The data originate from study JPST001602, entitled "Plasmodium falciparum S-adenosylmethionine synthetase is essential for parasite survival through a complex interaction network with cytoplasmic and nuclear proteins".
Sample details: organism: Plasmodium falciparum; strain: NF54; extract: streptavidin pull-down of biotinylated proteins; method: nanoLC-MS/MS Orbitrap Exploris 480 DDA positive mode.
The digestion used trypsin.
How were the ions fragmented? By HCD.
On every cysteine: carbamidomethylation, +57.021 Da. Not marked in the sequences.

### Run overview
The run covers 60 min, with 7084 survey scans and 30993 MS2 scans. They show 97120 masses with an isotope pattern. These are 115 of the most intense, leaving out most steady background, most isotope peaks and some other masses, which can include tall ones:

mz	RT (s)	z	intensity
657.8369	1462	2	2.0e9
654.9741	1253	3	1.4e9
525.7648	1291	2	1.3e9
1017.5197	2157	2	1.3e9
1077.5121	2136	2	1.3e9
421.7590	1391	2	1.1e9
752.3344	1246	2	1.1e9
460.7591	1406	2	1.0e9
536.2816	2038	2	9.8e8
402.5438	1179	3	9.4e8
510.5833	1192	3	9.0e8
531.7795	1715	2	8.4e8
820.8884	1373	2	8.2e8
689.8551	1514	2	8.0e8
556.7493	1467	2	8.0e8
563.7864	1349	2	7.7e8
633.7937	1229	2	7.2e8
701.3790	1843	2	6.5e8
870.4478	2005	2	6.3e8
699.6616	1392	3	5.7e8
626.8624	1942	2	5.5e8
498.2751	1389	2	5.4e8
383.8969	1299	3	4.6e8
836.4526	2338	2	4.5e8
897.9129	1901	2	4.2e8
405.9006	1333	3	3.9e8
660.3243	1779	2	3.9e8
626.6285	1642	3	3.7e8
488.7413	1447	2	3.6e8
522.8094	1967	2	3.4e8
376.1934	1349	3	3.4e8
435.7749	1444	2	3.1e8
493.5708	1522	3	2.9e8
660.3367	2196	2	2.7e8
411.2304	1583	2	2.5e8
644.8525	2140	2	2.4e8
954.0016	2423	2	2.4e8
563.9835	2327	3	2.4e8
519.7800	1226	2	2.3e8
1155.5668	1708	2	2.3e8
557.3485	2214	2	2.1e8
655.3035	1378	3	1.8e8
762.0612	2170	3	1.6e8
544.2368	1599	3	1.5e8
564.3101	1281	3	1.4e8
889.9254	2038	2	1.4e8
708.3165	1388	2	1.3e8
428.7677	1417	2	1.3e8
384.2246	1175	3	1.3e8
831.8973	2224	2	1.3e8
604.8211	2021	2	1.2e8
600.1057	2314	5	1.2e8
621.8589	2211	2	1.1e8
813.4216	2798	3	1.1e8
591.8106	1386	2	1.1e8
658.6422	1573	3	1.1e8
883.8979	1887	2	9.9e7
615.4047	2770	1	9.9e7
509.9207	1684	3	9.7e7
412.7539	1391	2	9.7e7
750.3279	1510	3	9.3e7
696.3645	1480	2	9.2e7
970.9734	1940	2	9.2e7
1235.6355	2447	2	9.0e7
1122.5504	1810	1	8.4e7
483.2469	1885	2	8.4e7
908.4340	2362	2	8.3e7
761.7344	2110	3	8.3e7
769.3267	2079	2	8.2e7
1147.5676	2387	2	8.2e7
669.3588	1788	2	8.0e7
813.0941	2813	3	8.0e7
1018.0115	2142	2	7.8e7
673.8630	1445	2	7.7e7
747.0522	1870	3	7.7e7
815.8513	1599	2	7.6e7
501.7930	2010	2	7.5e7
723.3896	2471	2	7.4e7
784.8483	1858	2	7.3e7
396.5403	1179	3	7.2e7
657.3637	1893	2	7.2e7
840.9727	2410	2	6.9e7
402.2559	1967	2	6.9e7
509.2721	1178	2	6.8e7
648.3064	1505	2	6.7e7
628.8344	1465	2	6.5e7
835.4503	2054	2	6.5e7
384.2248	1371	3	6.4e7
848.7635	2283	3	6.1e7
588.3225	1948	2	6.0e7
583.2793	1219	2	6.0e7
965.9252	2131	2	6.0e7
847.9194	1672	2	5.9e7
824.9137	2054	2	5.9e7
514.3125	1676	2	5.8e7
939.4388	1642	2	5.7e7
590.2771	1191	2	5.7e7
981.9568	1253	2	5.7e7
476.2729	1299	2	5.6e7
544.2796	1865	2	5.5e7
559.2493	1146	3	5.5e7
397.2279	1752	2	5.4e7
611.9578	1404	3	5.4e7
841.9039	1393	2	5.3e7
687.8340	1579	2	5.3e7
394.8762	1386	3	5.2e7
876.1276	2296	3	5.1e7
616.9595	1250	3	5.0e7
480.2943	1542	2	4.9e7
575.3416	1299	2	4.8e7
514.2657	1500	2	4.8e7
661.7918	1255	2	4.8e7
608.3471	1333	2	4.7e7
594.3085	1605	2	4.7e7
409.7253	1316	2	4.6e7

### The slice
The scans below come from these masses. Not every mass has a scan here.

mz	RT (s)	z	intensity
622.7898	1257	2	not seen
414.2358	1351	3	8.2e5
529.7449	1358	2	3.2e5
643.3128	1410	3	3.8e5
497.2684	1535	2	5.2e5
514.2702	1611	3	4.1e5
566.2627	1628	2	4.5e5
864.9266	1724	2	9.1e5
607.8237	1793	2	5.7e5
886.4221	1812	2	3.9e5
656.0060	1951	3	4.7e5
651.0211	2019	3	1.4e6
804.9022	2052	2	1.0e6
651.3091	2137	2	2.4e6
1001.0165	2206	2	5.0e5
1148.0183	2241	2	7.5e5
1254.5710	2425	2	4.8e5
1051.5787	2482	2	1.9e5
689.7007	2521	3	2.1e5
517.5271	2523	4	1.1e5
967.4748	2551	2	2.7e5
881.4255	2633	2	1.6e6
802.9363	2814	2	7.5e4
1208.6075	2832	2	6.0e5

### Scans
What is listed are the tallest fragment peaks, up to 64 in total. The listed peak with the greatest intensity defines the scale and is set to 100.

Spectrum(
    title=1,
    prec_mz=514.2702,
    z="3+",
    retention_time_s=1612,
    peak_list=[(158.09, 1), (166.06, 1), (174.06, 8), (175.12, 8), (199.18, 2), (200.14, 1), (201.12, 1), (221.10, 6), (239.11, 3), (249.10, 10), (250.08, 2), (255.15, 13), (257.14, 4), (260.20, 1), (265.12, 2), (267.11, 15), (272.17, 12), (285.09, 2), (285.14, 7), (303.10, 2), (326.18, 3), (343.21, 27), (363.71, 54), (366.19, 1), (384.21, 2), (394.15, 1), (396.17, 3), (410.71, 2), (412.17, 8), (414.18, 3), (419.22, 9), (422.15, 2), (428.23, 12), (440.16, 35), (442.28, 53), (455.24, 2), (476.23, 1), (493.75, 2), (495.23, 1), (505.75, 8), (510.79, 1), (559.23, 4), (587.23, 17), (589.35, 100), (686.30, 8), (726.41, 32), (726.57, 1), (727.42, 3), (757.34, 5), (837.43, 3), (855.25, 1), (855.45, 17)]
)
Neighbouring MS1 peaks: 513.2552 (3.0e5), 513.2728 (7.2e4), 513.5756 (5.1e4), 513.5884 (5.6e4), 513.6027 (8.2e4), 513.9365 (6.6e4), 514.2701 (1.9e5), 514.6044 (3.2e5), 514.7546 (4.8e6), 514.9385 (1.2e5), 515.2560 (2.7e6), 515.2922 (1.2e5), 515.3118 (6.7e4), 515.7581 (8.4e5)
Putative peptide: YEEVKEENIFLK
Chance of being right: 0.90
Other possibilities: n/a
What each peak is:
y2 260.20
a2 265.12
a3 394.15
b3 422.15
y8++ 510.79

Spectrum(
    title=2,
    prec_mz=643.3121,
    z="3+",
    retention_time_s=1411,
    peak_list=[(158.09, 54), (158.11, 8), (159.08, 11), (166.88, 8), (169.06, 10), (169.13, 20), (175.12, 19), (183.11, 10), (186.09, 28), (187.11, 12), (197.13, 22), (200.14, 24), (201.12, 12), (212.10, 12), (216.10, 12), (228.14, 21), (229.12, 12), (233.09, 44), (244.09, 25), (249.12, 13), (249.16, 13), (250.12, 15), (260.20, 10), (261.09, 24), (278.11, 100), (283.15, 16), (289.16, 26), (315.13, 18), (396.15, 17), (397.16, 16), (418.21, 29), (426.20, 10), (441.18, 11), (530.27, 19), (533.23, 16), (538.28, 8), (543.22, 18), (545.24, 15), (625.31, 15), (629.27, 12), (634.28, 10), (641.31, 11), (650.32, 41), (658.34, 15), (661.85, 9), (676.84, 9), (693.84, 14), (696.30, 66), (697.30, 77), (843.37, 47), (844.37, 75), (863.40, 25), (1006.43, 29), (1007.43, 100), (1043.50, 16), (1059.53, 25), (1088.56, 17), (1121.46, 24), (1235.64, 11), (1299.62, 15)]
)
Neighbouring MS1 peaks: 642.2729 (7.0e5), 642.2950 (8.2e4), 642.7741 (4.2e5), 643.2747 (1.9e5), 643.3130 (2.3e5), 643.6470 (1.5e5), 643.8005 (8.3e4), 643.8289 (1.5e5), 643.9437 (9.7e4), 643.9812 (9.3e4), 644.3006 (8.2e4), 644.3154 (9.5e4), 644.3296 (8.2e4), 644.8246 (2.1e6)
Putative peptide: NAENISPNTTDLIM(ox)NHK
Chance of being right: 0.90
Other possibilities: n/a
What each peak is:
a2 158.09
b2-NH3 169.06
b2 186.09
b3 315.13
y4 545.24
y5-NH3 641.31
y11++ 650.32
y5 658.34
y12++ 693.84
y15-NH3++ 863.40
y9 1088.56
y11-CH4SO 1235.64
y11 1299.62
Apparently also in the isolation window: YNYFYDENR [z=2] - y1 175.12, b2 278.11, y2 289.16, y3 418.21, b3 441.18, y4 533.23, y5 696.30, y7 1006.43

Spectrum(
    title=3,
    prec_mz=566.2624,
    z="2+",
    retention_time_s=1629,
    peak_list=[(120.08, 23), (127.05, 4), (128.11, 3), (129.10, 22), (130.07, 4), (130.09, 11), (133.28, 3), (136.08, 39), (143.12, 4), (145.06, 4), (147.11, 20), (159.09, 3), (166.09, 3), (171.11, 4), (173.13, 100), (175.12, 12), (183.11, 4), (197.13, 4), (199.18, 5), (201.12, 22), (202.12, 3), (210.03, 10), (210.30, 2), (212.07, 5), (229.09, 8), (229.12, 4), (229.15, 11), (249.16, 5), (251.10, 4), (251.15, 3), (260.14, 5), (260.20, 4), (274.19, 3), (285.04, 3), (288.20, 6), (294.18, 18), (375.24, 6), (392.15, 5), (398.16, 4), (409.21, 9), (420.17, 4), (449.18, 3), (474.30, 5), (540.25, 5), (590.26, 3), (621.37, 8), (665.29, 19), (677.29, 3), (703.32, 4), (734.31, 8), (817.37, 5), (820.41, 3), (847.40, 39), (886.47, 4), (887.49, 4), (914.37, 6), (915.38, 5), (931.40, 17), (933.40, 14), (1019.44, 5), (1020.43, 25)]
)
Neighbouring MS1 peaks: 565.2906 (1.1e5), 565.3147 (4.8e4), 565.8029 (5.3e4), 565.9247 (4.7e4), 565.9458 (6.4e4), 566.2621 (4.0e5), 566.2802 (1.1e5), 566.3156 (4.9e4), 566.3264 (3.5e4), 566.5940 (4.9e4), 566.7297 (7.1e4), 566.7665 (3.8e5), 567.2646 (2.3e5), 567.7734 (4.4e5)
Putative peptide: SINNYMDFK
Chance of being right: 0.99
Other possibilities: n/a
What each peak is:
immonium F 120.08
y1-H2O 129.10
y1-NH3 130.09
immonium Y 136.08
y1 147.11
a2 173.13
b2-H2O 183.11
b2 201.12
internal-NN 229.09
y2 294.18
internal-NNY 392.15
y3 409.21
y4 540.25
y5 703.32
y6 817.37
y7-NH3 914.37
y7 931.40

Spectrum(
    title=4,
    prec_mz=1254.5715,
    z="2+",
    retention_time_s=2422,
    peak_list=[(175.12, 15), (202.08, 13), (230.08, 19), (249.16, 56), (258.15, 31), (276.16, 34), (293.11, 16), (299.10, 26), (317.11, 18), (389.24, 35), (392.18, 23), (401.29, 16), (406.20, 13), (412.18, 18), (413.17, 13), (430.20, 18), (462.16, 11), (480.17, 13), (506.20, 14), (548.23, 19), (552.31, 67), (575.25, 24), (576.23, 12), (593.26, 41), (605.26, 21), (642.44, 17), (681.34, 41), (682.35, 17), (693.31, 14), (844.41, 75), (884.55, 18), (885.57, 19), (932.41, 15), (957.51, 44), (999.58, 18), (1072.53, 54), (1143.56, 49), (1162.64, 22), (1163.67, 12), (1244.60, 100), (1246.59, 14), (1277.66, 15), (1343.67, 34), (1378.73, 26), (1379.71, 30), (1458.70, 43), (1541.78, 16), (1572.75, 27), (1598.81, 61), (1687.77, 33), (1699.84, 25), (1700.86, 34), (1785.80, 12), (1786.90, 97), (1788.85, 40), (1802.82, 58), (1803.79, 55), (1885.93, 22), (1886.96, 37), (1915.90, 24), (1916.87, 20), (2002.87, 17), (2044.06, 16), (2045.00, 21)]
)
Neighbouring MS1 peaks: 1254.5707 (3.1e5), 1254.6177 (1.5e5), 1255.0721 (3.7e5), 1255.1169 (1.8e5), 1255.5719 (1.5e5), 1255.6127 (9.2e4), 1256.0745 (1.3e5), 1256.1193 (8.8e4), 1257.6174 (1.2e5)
Putative peptide: IYDNSLDDNDVTADIYEYLEK
Chance of being right: 0.99
Other possibilities: n/a
What each peak is:
internal-NS 202.08
internal-DN 230.08
a2 249.16
y2-H2O 258.15
y2 276.16
internal-YE 293.11
internal-DNS-H2O 299.10
internal-DNS 317.11
y3 389.24
b3 392.18
internal-IYE 406.20
internal-DNSL 430.20
internal-YDNS 480.17
y4 552.31
b5-H2O 575.25
b5-NH3 576.23
b5 593.26
y5 681.34
y6 844.41
y7 957.51
y8 1072.53
y9 1143.56
y10 1244.60
y11 1343.67
y12 1458.70
y13 1572.75
y14 1687.77
y15-NH3 1785.80
y15 1802.82
y16 1915.90

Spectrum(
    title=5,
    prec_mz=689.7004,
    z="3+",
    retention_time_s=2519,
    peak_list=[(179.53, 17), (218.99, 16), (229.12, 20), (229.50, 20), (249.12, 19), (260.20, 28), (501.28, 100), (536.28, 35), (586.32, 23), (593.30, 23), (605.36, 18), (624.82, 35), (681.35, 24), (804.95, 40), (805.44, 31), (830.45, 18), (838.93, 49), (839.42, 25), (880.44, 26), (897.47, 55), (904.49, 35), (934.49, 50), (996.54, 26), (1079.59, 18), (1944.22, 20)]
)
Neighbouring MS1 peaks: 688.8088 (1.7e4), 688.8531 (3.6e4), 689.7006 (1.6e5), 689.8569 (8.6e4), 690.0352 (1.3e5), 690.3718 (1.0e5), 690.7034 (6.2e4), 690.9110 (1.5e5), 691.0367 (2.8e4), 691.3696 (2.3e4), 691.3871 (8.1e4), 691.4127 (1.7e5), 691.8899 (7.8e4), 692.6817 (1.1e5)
Putative peptide: KGSGEPLIDVHDLISDMIK
Chance of being right: 0.99
Other possibilities: n/a
What each peak is:
internal-ID 229.12
y2 260.20
y9++ 536.28
y5 593.30
b12++ 624.82
b13++ 681.35
y14++ 804.95
b16++ 838.93
b9-NH3 880.44
b9 897.47
y8 934.49
b10 996.54

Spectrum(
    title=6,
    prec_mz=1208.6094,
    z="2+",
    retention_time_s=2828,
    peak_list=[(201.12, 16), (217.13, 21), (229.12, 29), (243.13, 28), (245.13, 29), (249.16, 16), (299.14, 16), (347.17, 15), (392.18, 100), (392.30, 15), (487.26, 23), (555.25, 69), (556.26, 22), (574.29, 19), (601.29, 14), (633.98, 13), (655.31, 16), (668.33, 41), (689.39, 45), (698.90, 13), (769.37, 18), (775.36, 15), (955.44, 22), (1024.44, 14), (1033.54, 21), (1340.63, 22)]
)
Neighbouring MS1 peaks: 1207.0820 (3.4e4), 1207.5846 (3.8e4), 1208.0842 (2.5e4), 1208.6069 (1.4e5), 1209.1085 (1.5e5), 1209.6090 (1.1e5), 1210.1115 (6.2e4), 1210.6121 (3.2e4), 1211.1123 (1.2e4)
Putative peptide: DIYYITGESINAVSNSPFLEAL
Chance of being right: 0.90
Other possibilities: n/a
What each peak is:
a2 201.12
internal-PF-CO 217.13
b2 229.12
internal-LE 243.13
internal-PF 245.13
b3 392.18
internal-PFLE 487.26
b4 555.25
b5 668.33
y6 689.39
b6 769.37
b8 955.44
b12 1340.63

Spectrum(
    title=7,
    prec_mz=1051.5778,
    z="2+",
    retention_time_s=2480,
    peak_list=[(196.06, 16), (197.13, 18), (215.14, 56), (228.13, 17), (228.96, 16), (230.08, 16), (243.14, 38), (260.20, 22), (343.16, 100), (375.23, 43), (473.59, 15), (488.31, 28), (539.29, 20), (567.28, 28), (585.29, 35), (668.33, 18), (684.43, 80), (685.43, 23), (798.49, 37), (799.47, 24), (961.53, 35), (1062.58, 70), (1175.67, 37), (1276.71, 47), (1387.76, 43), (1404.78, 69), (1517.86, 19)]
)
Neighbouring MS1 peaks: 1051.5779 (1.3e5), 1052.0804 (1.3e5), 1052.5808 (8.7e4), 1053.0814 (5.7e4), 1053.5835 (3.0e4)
Putative peptide: EILNDIQTLTYNPVIDIK
Chance of being right: 0.99
Other possibilities: n/a
What each peak is:
internal-PV 197.13
a2 215.14
internal-ND 230.08
b2 243.14
y2 260.20
internal-LND 343.16
y3 375.23
y4 488.31
b5-H2O 567.28
b5 585.29
y6 684.43
y7 798.49
y8 961.53
y9 1062.58
y10 1175.67
y11 1276.71
y12-NH3 1387.76
y12 1404.78
y13 1517.86

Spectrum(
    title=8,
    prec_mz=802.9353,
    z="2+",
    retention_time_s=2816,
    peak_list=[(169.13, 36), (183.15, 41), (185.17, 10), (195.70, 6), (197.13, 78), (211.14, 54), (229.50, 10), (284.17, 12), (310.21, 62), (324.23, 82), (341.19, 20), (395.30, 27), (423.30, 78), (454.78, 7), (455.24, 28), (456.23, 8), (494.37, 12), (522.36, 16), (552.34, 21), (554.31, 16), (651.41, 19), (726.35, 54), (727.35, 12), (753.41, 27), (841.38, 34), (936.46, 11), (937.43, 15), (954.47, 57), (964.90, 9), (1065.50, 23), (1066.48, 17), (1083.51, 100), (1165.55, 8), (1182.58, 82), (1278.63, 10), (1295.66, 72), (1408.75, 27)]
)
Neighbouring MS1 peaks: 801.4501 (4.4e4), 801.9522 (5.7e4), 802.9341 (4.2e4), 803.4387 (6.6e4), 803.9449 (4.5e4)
Putative peptide: VPILVELDGDVNGHK
Chance of being right: 0.99
Other possibilities: n/a
What each peak is:
a2 169.13
internal-PI-CO 183.15
b2 197.13
internal-PI 211.14
y2 284.17
b3 310.21
internal-PIL 324.23
y3 341.19
a4 395.30
b4 423.30
y4 455.24
a5 494.37
b5 522.36
internal-PILVE 552.34
y5 554.31
b6 651.41
y7 726.35
y14++ 753.41
y8 841.38
y9-H2O 936.46
y9-NH3 937.43
y9 954.47
y10-H2O 1065.50
y10-NH3 1066.48
y10 1083.51
y11-NH3 1165.55
y11 1182.58
y12-NH3 1278.63
y12 1295.66
y13 1408.75

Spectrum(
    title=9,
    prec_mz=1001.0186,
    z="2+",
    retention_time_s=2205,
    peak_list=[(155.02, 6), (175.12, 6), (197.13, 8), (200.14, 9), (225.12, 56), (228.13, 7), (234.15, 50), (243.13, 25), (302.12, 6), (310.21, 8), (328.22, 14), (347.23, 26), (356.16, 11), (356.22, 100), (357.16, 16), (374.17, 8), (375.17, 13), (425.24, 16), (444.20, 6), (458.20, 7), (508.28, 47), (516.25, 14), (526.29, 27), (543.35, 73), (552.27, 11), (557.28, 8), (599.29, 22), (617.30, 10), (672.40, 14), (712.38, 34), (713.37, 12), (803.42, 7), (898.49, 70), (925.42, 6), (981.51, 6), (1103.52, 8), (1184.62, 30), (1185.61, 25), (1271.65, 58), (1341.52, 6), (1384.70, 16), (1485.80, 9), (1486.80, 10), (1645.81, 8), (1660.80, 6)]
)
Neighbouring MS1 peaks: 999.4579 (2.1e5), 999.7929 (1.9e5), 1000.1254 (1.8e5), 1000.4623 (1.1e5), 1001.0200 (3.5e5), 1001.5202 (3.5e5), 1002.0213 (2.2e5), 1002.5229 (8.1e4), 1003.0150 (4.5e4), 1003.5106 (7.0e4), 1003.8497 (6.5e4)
Putative peptide: (ac)-SIICTISGQTPEEPVISK
Chance of being right: 0.99
Other possibilities: n/a
What each peak is:
internal-PV 197.13
b2-H2O 225.12
y2 234.15
b2 243.13
internal-PVI 310.21
a3 328.22
y3 347.23
b3 356.22
internal-ICT-H2O 357.16
internal-SGQT 374.17
internal-ICT 375.17
b4 516.25
y5 543.35
internal-PEEPV 552.27
b5-H2O 599.29
b5 617.30
y6 672.40
b6-H2O 712.38
y8 898.49
y9-H2O 981.51
b10 1103.52
y11 1184.62
y12 1271.65
y14 1485.80
y14 M+1 1486.80
y15 1645.81

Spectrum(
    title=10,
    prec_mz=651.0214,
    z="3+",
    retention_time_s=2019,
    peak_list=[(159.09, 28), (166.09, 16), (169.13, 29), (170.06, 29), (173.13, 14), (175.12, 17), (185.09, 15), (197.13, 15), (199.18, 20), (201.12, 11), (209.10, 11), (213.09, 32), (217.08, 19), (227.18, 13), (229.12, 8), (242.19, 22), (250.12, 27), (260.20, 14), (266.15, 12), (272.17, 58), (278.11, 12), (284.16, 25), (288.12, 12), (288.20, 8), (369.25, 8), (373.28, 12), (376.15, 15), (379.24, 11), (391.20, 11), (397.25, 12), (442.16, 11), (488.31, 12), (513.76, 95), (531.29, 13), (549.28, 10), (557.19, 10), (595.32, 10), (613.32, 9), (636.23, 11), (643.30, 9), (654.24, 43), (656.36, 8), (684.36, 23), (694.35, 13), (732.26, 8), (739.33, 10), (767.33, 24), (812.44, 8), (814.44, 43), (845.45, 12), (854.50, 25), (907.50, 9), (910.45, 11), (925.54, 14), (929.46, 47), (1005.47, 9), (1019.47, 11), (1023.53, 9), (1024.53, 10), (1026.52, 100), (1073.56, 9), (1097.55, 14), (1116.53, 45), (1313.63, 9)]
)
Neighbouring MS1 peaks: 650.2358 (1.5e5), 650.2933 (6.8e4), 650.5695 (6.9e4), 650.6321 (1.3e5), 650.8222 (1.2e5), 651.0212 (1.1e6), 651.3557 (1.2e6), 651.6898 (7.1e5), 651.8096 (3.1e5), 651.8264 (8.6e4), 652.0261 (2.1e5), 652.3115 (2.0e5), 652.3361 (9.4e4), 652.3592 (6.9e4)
Putative peptide: LKPVSLSEAPDYYDIIK
Chance of being right: 0.99
Other possibilities: n/a
What each peak is:
b2 242.19
y2 260.20
internal-PVS-H2O 266.15
internal-PVS 284.16
internal-SEA 288.12
y3 373.28
internal-PVSL 397.25
internal-DYY 442.16
y4 488.31
y8++ 513.76
y9++ 549.28
internal-DYYD 557.19
internal-PVSLSE 613.32
internal-PDYYD 654.24
internal-PDYYDI 767.33
y6 814.44
b8 854.50
b9 925.54
y7 929.46
y8 1026.52
y9 1097.55
y11 1313.63

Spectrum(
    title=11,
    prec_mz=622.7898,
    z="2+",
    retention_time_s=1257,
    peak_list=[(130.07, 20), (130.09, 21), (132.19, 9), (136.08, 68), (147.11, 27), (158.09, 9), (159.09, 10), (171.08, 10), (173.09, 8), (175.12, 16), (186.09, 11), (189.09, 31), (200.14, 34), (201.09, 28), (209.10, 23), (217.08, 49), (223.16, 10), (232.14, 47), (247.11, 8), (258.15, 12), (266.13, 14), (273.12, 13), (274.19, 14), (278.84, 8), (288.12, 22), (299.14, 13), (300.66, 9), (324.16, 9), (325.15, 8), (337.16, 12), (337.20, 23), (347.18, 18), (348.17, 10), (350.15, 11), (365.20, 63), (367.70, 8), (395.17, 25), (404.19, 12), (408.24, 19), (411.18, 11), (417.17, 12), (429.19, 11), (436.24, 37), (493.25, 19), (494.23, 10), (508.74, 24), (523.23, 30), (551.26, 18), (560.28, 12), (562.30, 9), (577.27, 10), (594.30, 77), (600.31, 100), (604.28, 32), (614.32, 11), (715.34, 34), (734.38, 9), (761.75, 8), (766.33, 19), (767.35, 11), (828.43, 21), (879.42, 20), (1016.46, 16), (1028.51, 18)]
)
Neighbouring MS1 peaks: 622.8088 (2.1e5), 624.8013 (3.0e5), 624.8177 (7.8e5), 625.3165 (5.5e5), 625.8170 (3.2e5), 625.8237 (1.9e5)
Putative peptide: SEAELDPVGN(deam)GR
Chance of being right: 0.90
Other possibilities: n/a
What each peak is:
y1-NH3 158.09
y1 175.12
a2 189.09
b2 217.08
y2 232.14
b3 288.12
y6++ 300.66
y4 404.19
b4 417.17
y6 600.31
y7 715.34
y8 828.43
y10 1028.51

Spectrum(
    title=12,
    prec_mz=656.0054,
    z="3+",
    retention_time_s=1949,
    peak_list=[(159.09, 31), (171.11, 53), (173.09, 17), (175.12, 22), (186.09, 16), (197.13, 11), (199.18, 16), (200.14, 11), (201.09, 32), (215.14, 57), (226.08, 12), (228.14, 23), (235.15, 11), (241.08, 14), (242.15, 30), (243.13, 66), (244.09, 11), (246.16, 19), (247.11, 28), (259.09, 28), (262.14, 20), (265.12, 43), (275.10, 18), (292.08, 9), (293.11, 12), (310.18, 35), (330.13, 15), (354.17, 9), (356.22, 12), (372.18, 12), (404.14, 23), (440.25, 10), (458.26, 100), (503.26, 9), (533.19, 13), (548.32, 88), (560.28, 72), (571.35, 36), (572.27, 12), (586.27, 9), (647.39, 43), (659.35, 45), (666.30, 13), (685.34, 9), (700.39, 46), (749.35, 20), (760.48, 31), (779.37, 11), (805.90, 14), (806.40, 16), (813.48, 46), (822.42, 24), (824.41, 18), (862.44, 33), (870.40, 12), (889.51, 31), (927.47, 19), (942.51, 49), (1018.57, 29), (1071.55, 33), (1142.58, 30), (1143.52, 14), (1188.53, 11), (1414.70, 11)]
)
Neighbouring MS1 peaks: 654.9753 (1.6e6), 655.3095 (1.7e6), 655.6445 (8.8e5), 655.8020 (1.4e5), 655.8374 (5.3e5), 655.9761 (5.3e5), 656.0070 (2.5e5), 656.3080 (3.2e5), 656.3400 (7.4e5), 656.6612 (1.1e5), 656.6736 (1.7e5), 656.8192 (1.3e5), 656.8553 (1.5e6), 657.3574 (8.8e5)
Putative peptide: IELISERPNDNIFDYK
Chance of being right: 0.90
Other possibilities: n/a
What each peak is:
a2 215.14
b2 243.13
y2 310.18
b3 356.22
y4 572.27
y12++ 749.35
y13++ 805.90
y13++ M+1 806.40
y14++ 862.44

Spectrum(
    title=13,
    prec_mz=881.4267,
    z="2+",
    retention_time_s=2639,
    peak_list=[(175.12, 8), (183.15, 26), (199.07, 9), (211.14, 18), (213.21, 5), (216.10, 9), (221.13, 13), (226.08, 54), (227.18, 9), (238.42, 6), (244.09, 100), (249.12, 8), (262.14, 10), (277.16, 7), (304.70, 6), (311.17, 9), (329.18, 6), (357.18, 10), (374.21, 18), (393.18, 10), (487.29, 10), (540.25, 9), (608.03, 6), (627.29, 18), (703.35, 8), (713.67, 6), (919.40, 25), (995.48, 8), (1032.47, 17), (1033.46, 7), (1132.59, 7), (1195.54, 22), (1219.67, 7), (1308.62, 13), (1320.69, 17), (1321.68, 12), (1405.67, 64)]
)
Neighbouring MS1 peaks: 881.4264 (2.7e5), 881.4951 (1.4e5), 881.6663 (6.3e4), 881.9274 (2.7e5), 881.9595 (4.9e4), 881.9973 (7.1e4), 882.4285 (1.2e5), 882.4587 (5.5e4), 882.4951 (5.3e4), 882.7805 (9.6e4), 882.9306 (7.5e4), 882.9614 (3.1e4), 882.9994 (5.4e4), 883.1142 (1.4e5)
Putative peptide: ENIPLYLYESFMDK
Chance of being right: 0.99
Other possibilities: n/a
What each peak is:
internal-IP-CO 183.15
internal-IP 211.14
a2 216.10
b2-H2O 226.08
b2 244.09
y2 262.14
internal-LY 277.16
a3 329.18
b3 357.18
internal-PLY 374.21
y3 393.18
internal-IPLY 487.29
y4 540.25
y5 627.29
y7 919.40
y8 1032.47
y9 1195.54
y10 1308.62
y11 1405.67

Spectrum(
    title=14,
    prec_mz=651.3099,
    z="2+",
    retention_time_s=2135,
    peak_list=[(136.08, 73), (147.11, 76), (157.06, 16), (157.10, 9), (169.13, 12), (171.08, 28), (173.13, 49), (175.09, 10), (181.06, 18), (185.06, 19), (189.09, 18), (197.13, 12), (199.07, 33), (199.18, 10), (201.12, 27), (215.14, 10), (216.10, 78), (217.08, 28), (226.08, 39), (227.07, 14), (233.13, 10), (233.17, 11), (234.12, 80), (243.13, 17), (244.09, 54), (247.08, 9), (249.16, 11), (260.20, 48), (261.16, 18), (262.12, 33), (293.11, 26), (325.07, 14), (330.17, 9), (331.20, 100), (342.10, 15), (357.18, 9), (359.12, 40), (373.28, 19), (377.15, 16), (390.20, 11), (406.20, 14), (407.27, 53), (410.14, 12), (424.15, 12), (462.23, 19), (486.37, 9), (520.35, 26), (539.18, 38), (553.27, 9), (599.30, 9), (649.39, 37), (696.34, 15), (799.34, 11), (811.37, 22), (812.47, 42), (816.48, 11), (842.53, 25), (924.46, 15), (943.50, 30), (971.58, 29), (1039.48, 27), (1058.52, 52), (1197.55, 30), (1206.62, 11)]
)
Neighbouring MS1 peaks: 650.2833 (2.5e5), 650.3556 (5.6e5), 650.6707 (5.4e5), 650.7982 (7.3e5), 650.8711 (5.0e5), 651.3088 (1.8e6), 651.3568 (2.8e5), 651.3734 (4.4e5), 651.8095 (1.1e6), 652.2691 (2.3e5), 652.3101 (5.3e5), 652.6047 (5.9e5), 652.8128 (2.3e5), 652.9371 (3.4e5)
Putative peptide: NEDMYEIFLK
Chance of being right: 0.99
Other possibilities: n/a
What each peak is:
immonium Y 136.08
y1 147.11
internal-EI-CO 215.14
a2 216.10
b2-H2O 226.08
b2-NH3 227.07
internal-IF-CO 233.17
internal-EI 243.13
b2 244.09
internal-DM 247.08
y2 260.20
internal-IF 261.16
internal-YE 293.11
b3-NH3 342.10
b3 359.12
internal-EIF 390.20
internal-YEI 406.20
y3 407.27
internal-DMY 410.14
internal-MYE 424.15
y4 520.35
internal-EDMY 539.18
internal-YEIF 553.27
y5 649.39
y7 943.50
y8 1058.52

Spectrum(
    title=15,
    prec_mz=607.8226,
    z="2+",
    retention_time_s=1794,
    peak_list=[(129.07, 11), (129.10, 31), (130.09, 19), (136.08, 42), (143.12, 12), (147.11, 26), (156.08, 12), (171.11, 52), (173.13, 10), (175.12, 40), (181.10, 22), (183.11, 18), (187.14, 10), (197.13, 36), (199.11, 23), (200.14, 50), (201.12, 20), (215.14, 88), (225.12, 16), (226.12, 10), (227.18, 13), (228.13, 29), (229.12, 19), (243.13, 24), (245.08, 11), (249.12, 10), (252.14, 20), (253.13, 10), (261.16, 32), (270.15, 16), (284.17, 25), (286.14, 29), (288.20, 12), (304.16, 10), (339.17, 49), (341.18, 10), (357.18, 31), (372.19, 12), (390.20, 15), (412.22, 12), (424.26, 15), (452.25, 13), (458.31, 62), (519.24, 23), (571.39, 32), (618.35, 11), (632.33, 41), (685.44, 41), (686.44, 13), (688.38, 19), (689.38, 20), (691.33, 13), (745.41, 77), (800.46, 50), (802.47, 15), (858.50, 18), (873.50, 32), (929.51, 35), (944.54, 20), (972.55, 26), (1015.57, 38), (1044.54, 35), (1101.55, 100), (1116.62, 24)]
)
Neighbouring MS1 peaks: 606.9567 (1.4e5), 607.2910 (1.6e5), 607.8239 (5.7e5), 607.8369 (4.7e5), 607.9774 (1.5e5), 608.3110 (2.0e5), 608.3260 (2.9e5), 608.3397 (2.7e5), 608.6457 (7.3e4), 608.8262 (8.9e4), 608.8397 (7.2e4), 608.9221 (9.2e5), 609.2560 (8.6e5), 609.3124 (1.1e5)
Putative peptide: LGDEDNLGLLR
Chance of being right: 0.99
Other possibilities: n/a
What each peak is:
a2 143.12
b2 171.11
y1 175.12
b3 286.14
y2 288.20
y4 458.31
y5 571.39
y6 685.44
y7 800.46
y8 929.51
y9 1044.54
y10 1101.55

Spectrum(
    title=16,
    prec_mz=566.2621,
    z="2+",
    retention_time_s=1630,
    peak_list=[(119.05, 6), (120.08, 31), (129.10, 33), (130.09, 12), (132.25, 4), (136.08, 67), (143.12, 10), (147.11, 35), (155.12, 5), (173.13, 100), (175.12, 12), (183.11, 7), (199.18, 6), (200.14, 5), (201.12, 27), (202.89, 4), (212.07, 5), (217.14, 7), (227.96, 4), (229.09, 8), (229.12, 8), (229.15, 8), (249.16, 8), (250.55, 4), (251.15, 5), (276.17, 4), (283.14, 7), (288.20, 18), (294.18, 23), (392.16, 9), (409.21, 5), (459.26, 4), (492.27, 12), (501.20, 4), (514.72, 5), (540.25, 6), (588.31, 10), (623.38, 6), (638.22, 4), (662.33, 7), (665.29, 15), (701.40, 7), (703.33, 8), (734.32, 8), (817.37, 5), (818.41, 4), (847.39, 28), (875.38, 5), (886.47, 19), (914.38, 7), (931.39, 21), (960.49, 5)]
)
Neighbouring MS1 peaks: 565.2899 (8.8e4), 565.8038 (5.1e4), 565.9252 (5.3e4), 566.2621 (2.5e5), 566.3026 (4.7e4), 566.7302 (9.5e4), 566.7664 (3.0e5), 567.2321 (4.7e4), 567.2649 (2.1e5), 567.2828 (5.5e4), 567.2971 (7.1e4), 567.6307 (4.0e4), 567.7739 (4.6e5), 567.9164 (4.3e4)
Same precursor as scan 3 and at about the same time. The peaks in common include that scan's b2, y1, y2, y3, y4, y6 and y7.
Putative peptide: SINNYMDFK
Chance of being right: 0.99
Other possibilities: n/a
What each peak is:
immonium F 120.08
y1-H2O 129.10
y1-NH3 130.09
immonium Y 136.08
y1 147.11
a2 173.13
b2-H2O 183.11
b2 201.12
internal-NN 229.09
y2-H2O 276.17
y2 294.18
internal-NNY 392.16
y3 409.21
y4 540.25
y6 817.37
y7-NH3 914.38
y7 931.39

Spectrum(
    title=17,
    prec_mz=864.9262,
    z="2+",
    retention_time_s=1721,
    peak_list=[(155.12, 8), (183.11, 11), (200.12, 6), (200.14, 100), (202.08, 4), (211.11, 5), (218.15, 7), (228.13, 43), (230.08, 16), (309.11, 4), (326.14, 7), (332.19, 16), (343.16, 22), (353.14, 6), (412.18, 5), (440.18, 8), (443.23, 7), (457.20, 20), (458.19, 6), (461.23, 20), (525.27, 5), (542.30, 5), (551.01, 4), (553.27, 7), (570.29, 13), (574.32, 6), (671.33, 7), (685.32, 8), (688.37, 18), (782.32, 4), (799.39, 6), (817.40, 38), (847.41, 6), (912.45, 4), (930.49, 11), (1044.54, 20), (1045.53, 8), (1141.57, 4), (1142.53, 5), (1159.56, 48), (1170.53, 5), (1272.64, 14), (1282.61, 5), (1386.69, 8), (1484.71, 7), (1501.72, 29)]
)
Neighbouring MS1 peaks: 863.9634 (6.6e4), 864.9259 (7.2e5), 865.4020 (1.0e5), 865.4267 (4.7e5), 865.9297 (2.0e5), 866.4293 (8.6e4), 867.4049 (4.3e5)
Putative peptide: NIDNIDNIENIENAK
Chance of being right: 0.99
Other possibilities: n/a
What each peak is:
a2 200.14
internal-DN-CO 202.08
b2-NH3 211.11
y2 218.15
b2 228.13
internal-DN 230.08
b3-NH3 326.14
y3 332.19
b3 343.16
b4-NH3 440.18
y4-H2O 443.23
b4 457.20
internal-DNID 458.19
y4 461.23
a5 542.30
b5-NH3 553.27
b5 570.29
y5 574.32
b6 685.32
y6 688.37
b7-NH3 782.32
y7-H2O 799.39
y7 817.40
b8 912.45
y8 930.49
y9 1044.54
y10-H2O 1141.57
y10-NH3 1142.53
y10 1159.56
y11 1272.64
y12 1386.69
y13-NH3 1484.71
y13 1501.72

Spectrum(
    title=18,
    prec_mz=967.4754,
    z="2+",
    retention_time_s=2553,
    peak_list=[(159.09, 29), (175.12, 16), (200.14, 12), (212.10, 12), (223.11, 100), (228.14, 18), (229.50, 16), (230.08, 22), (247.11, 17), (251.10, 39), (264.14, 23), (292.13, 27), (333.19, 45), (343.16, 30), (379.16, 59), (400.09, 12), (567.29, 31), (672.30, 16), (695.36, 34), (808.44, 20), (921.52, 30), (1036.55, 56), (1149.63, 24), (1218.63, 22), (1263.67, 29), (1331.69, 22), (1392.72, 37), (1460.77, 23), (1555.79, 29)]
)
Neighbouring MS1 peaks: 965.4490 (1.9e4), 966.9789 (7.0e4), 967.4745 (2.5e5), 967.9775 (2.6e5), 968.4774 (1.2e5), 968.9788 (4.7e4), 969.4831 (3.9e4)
Putative peptide: SYQYENIDLLQSFWK
Chance of being right: 0.99
Other possibilities: n/a
What each peak is:
immonium W 159.09
internal-NI-CO 200.14
a2 223.11
internal-NI 228.14
b2 251.10
internal-YQ-CO 264.14
internal-YQ 292.13
y2 333.19
internal-NID 343.16
b3 379.16
y4 567.29
y5 695.36
y6 808.44
y7 921.52
y8 1036.55
y9 1149.63
y10 1263.67
y11 1392.72
y12 1555.79

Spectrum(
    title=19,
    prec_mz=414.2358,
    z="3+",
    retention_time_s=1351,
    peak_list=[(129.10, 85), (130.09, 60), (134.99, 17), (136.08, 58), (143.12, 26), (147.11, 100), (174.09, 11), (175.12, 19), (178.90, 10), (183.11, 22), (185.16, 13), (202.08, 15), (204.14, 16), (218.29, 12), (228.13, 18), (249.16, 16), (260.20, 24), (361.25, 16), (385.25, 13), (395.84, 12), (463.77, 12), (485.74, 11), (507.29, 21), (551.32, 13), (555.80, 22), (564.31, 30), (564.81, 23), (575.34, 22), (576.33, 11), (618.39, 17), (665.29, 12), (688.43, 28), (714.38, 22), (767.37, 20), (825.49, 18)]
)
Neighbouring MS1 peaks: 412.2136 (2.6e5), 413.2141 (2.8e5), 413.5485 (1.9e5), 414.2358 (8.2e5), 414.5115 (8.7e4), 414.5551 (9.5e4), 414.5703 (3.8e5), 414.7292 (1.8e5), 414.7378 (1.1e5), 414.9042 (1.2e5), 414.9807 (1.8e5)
Putative peptide: LNSTHLVDTIK
Chance of being right: 0.99
Other possibilities: n/a
What each peak is:
y1-H2O 129.10
y1-NH3 130.09
y1 147.11
internal-NS-CO 174.09
internal-NS 202.08
b2 228.13
y2 260.20
y3 361.25
y8++ 463.77
y9++ 507.29
y10-NH3++ 555.80
y10++ 564.31
y5 575.34
y6 688.43
y7 825.49

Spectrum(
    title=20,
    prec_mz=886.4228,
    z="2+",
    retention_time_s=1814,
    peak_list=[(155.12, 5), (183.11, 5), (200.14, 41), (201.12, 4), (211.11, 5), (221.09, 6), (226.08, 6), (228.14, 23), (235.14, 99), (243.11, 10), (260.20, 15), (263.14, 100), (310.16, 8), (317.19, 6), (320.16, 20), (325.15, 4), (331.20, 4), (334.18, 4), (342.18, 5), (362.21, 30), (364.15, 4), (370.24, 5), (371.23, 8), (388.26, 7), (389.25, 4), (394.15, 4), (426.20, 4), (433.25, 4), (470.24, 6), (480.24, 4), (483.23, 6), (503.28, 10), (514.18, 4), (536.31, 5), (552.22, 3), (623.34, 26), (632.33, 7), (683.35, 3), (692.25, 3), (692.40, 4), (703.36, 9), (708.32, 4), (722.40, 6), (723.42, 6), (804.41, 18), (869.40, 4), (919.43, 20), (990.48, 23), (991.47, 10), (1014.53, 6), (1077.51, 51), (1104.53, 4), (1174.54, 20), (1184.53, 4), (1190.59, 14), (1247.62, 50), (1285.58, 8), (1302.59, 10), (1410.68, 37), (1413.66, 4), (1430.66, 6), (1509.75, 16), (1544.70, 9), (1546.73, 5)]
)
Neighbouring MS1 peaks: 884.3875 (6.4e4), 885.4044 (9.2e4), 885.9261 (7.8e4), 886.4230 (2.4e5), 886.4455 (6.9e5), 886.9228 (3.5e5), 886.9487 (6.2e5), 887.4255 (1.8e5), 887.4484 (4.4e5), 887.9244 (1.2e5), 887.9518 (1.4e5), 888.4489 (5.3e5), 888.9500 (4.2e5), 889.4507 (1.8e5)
Putative peptide: NLNQQCEYVSFEIK
Chance of being right: 0.99
Other possibilities: n/a
What each peak is:
a2 200.14
b2-NH3 211.11
b2 228.14
y2 260.20
b3-NH3 325.15
internal-VSF 334.18
b3 342.18
internal-SFE 364.15
y3-H2O 371.23
y3 389.25
b4 470.24
y4 536.31
y5 623.34
y6 722.40
y8 1014.53
y9 1174.54
y10-NH3 1285.58
y10 1302.59
y11-NH3 1413.66
y11 1430.66
y12 1544.70
Apparently also in the isolation window: YVVYGLSADTAEDQLK [z=2] - b2 263.14, b3 362.21, y3 388.26, y4 503.28, y5 632.33, y6 703.36, y7 804.41, y8 919.43, y10 1077.51, y11 1190.59, y12 1247.62, y13 1410.68, y14 1509.75

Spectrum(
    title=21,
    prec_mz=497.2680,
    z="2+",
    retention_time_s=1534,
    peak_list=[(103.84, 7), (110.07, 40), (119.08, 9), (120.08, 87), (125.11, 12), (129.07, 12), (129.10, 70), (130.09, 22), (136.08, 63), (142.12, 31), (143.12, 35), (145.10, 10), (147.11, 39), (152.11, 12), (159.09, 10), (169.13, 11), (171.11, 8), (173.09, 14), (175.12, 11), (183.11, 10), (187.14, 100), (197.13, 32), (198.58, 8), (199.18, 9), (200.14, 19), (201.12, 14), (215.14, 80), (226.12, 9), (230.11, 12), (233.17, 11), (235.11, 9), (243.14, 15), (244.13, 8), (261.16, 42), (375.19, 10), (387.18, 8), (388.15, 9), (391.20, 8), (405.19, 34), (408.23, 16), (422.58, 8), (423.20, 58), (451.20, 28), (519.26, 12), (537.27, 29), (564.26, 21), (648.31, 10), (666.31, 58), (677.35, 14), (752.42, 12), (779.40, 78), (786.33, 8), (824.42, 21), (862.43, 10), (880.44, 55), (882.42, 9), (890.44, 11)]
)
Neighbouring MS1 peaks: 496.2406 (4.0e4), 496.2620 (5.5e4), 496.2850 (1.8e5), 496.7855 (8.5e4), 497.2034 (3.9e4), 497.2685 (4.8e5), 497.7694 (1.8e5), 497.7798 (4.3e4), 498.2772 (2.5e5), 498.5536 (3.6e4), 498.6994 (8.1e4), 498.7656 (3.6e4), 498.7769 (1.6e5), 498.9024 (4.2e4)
Putative peptide: LTIEEFNK
Chance of being right: 0.99
Other possibilities: n/a
What each peak is:
immonium F 120.08
y1-H2O 129.10
y1-NH3 130.09
y1 147.11
a2 187.14
b2-H2O 197.13
b2 215.14
internal-IE 243.14
y2-NH3 244.13
y2 261.16
y3-NH3 391.20
y3 408.23
y4-H2O 519.26
y4 537.27
y5-H2O 648.31
y5 666.31
y6 779.40
y7-H2O 862.43
y7 880.44

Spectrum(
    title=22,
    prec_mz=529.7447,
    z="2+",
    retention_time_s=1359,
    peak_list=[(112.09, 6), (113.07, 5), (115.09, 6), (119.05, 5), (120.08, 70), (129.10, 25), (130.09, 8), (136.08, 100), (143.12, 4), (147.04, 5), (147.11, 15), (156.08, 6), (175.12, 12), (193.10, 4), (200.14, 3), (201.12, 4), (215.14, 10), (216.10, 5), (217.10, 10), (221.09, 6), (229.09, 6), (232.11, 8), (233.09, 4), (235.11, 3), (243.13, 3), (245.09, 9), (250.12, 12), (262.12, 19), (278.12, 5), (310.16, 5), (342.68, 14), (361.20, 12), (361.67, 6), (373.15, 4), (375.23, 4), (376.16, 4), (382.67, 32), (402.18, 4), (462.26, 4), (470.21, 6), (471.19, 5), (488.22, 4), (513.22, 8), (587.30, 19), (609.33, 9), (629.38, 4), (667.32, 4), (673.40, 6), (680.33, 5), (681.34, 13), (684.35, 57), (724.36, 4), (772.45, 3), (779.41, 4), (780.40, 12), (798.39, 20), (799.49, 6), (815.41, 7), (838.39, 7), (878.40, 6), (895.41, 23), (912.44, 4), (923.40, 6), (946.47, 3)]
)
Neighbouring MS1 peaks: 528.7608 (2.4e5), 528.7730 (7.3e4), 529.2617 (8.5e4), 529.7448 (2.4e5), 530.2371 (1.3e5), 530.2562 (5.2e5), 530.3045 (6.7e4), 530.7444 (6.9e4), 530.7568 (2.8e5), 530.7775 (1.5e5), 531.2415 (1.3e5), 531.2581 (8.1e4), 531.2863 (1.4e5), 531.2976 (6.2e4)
Putative peptide: YGNDFSLDK
Chance of being right: 0.99
Other possibilities: n/a
What each peak is:
immonium F 120.08
y1-H2O 129.10
y1-NH3 130.09
immonium Y 136.08
y1 147.11
a2 193.10
b2 221.09
y3 375.23
y4 462.26
y5 609.33
y6 724.36
y7 838.39
y8-NH3 878.40
y8 895.41
Apparently also in the isolation window: FNNPPEWR [z=2] - y1 175.12, y2 361.20, b3 376.16, y4 587.30, y5 684.35, y6 798.39

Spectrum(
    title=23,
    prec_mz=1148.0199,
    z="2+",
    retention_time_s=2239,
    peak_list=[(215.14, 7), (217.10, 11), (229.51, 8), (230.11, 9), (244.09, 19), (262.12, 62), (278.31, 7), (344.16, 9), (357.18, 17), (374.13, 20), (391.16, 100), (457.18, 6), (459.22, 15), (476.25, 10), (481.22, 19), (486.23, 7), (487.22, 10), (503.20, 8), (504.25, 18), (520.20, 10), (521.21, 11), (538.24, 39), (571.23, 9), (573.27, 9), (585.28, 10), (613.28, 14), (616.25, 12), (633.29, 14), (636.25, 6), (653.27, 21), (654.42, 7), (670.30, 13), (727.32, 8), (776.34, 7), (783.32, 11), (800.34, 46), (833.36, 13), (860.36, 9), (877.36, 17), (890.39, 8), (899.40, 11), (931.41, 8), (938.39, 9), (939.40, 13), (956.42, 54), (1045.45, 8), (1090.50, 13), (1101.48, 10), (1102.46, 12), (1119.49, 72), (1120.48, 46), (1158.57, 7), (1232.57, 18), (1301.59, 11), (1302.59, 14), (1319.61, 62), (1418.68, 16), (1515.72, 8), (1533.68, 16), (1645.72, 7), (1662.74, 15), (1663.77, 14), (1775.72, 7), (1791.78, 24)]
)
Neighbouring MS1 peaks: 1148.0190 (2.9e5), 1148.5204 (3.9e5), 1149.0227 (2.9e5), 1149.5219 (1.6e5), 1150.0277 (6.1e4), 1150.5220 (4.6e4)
Putative peptide: FNEIEEDVSIYGVFDGHGGPN
Chance of being right: 0.99
Other possibilities: n/a
What each peak is:
y2 230.11
internal-NE 244.09
b2 262.12
y4 344.16
internal-NEI 357.18
b3-NH3 374.13
b3 391.16
a4 476.25
y5 481.22
b4-H2O 486.23
b4-NH3 487.22
b4 504.25
y6-NH3 521.21
y6 538.24
b5 633.29
y7 653.27
y8-NH3 783.32
y8 800.34
b7 877.36
y9 899.40
y10-NH3 939.40
y10 956.42
b9-H2O 1045.45
y11-H2O 1101.48
y11-NH3 1102.46
y11 1119.49
y12 1232.57
y13-H2O 1301.59
y13-NH3 1302.59
y13 1319.61
y14 1418.68
y15 1533.68
y16-NH3 1645.72
y16 1662.74
y17 1791.78

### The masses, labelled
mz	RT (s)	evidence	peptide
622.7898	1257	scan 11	SEAELDPVGN(deam)GR
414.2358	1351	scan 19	LNSTHLVDTIK
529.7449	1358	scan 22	YGNDFSLDK
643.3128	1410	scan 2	NAENISPNTTDLIM(ox)NHK
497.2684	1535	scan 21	LTIEEFNK
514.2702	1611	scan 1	YEEVKEENIFLK
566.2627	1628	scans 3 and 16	SINNYMDFK
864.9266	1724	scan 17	NIDNIDNIENIENAK
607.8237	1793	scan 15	LGDEDNLGLLR
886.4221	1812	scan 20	NLNQQCEYVSFEIK
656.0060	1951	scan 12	IELISERPNDNIFDYK
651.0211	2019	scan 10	LKPVSLSEAPDYYDIIK
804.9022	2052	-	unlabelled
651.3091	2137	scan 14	NEDMYEIFLK
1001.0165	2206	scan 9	(ac)-SIICTISGQTPEEPVISK
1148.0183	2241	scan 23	FNEIEEDVSIYGVFDGHGGPN
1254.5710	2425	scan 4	IYDNSLDDNDVTADIYEYLEK
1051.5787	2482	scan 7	EILNDIQTLTYNPVIDIK
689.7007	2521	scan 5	KGSGEPLIDVHDLISDMIK
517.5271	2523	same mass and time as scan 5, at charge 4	KGSGEPLIDVHDLISDMIK
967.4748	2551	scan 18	SYQYENIDLLQSFWK
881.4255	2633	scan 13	ENIPLYLYESFMDK
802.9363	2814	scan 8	VPILVELDGDVNGHK
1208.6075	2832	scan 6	DIYYITGESINAVSNSPFLEAL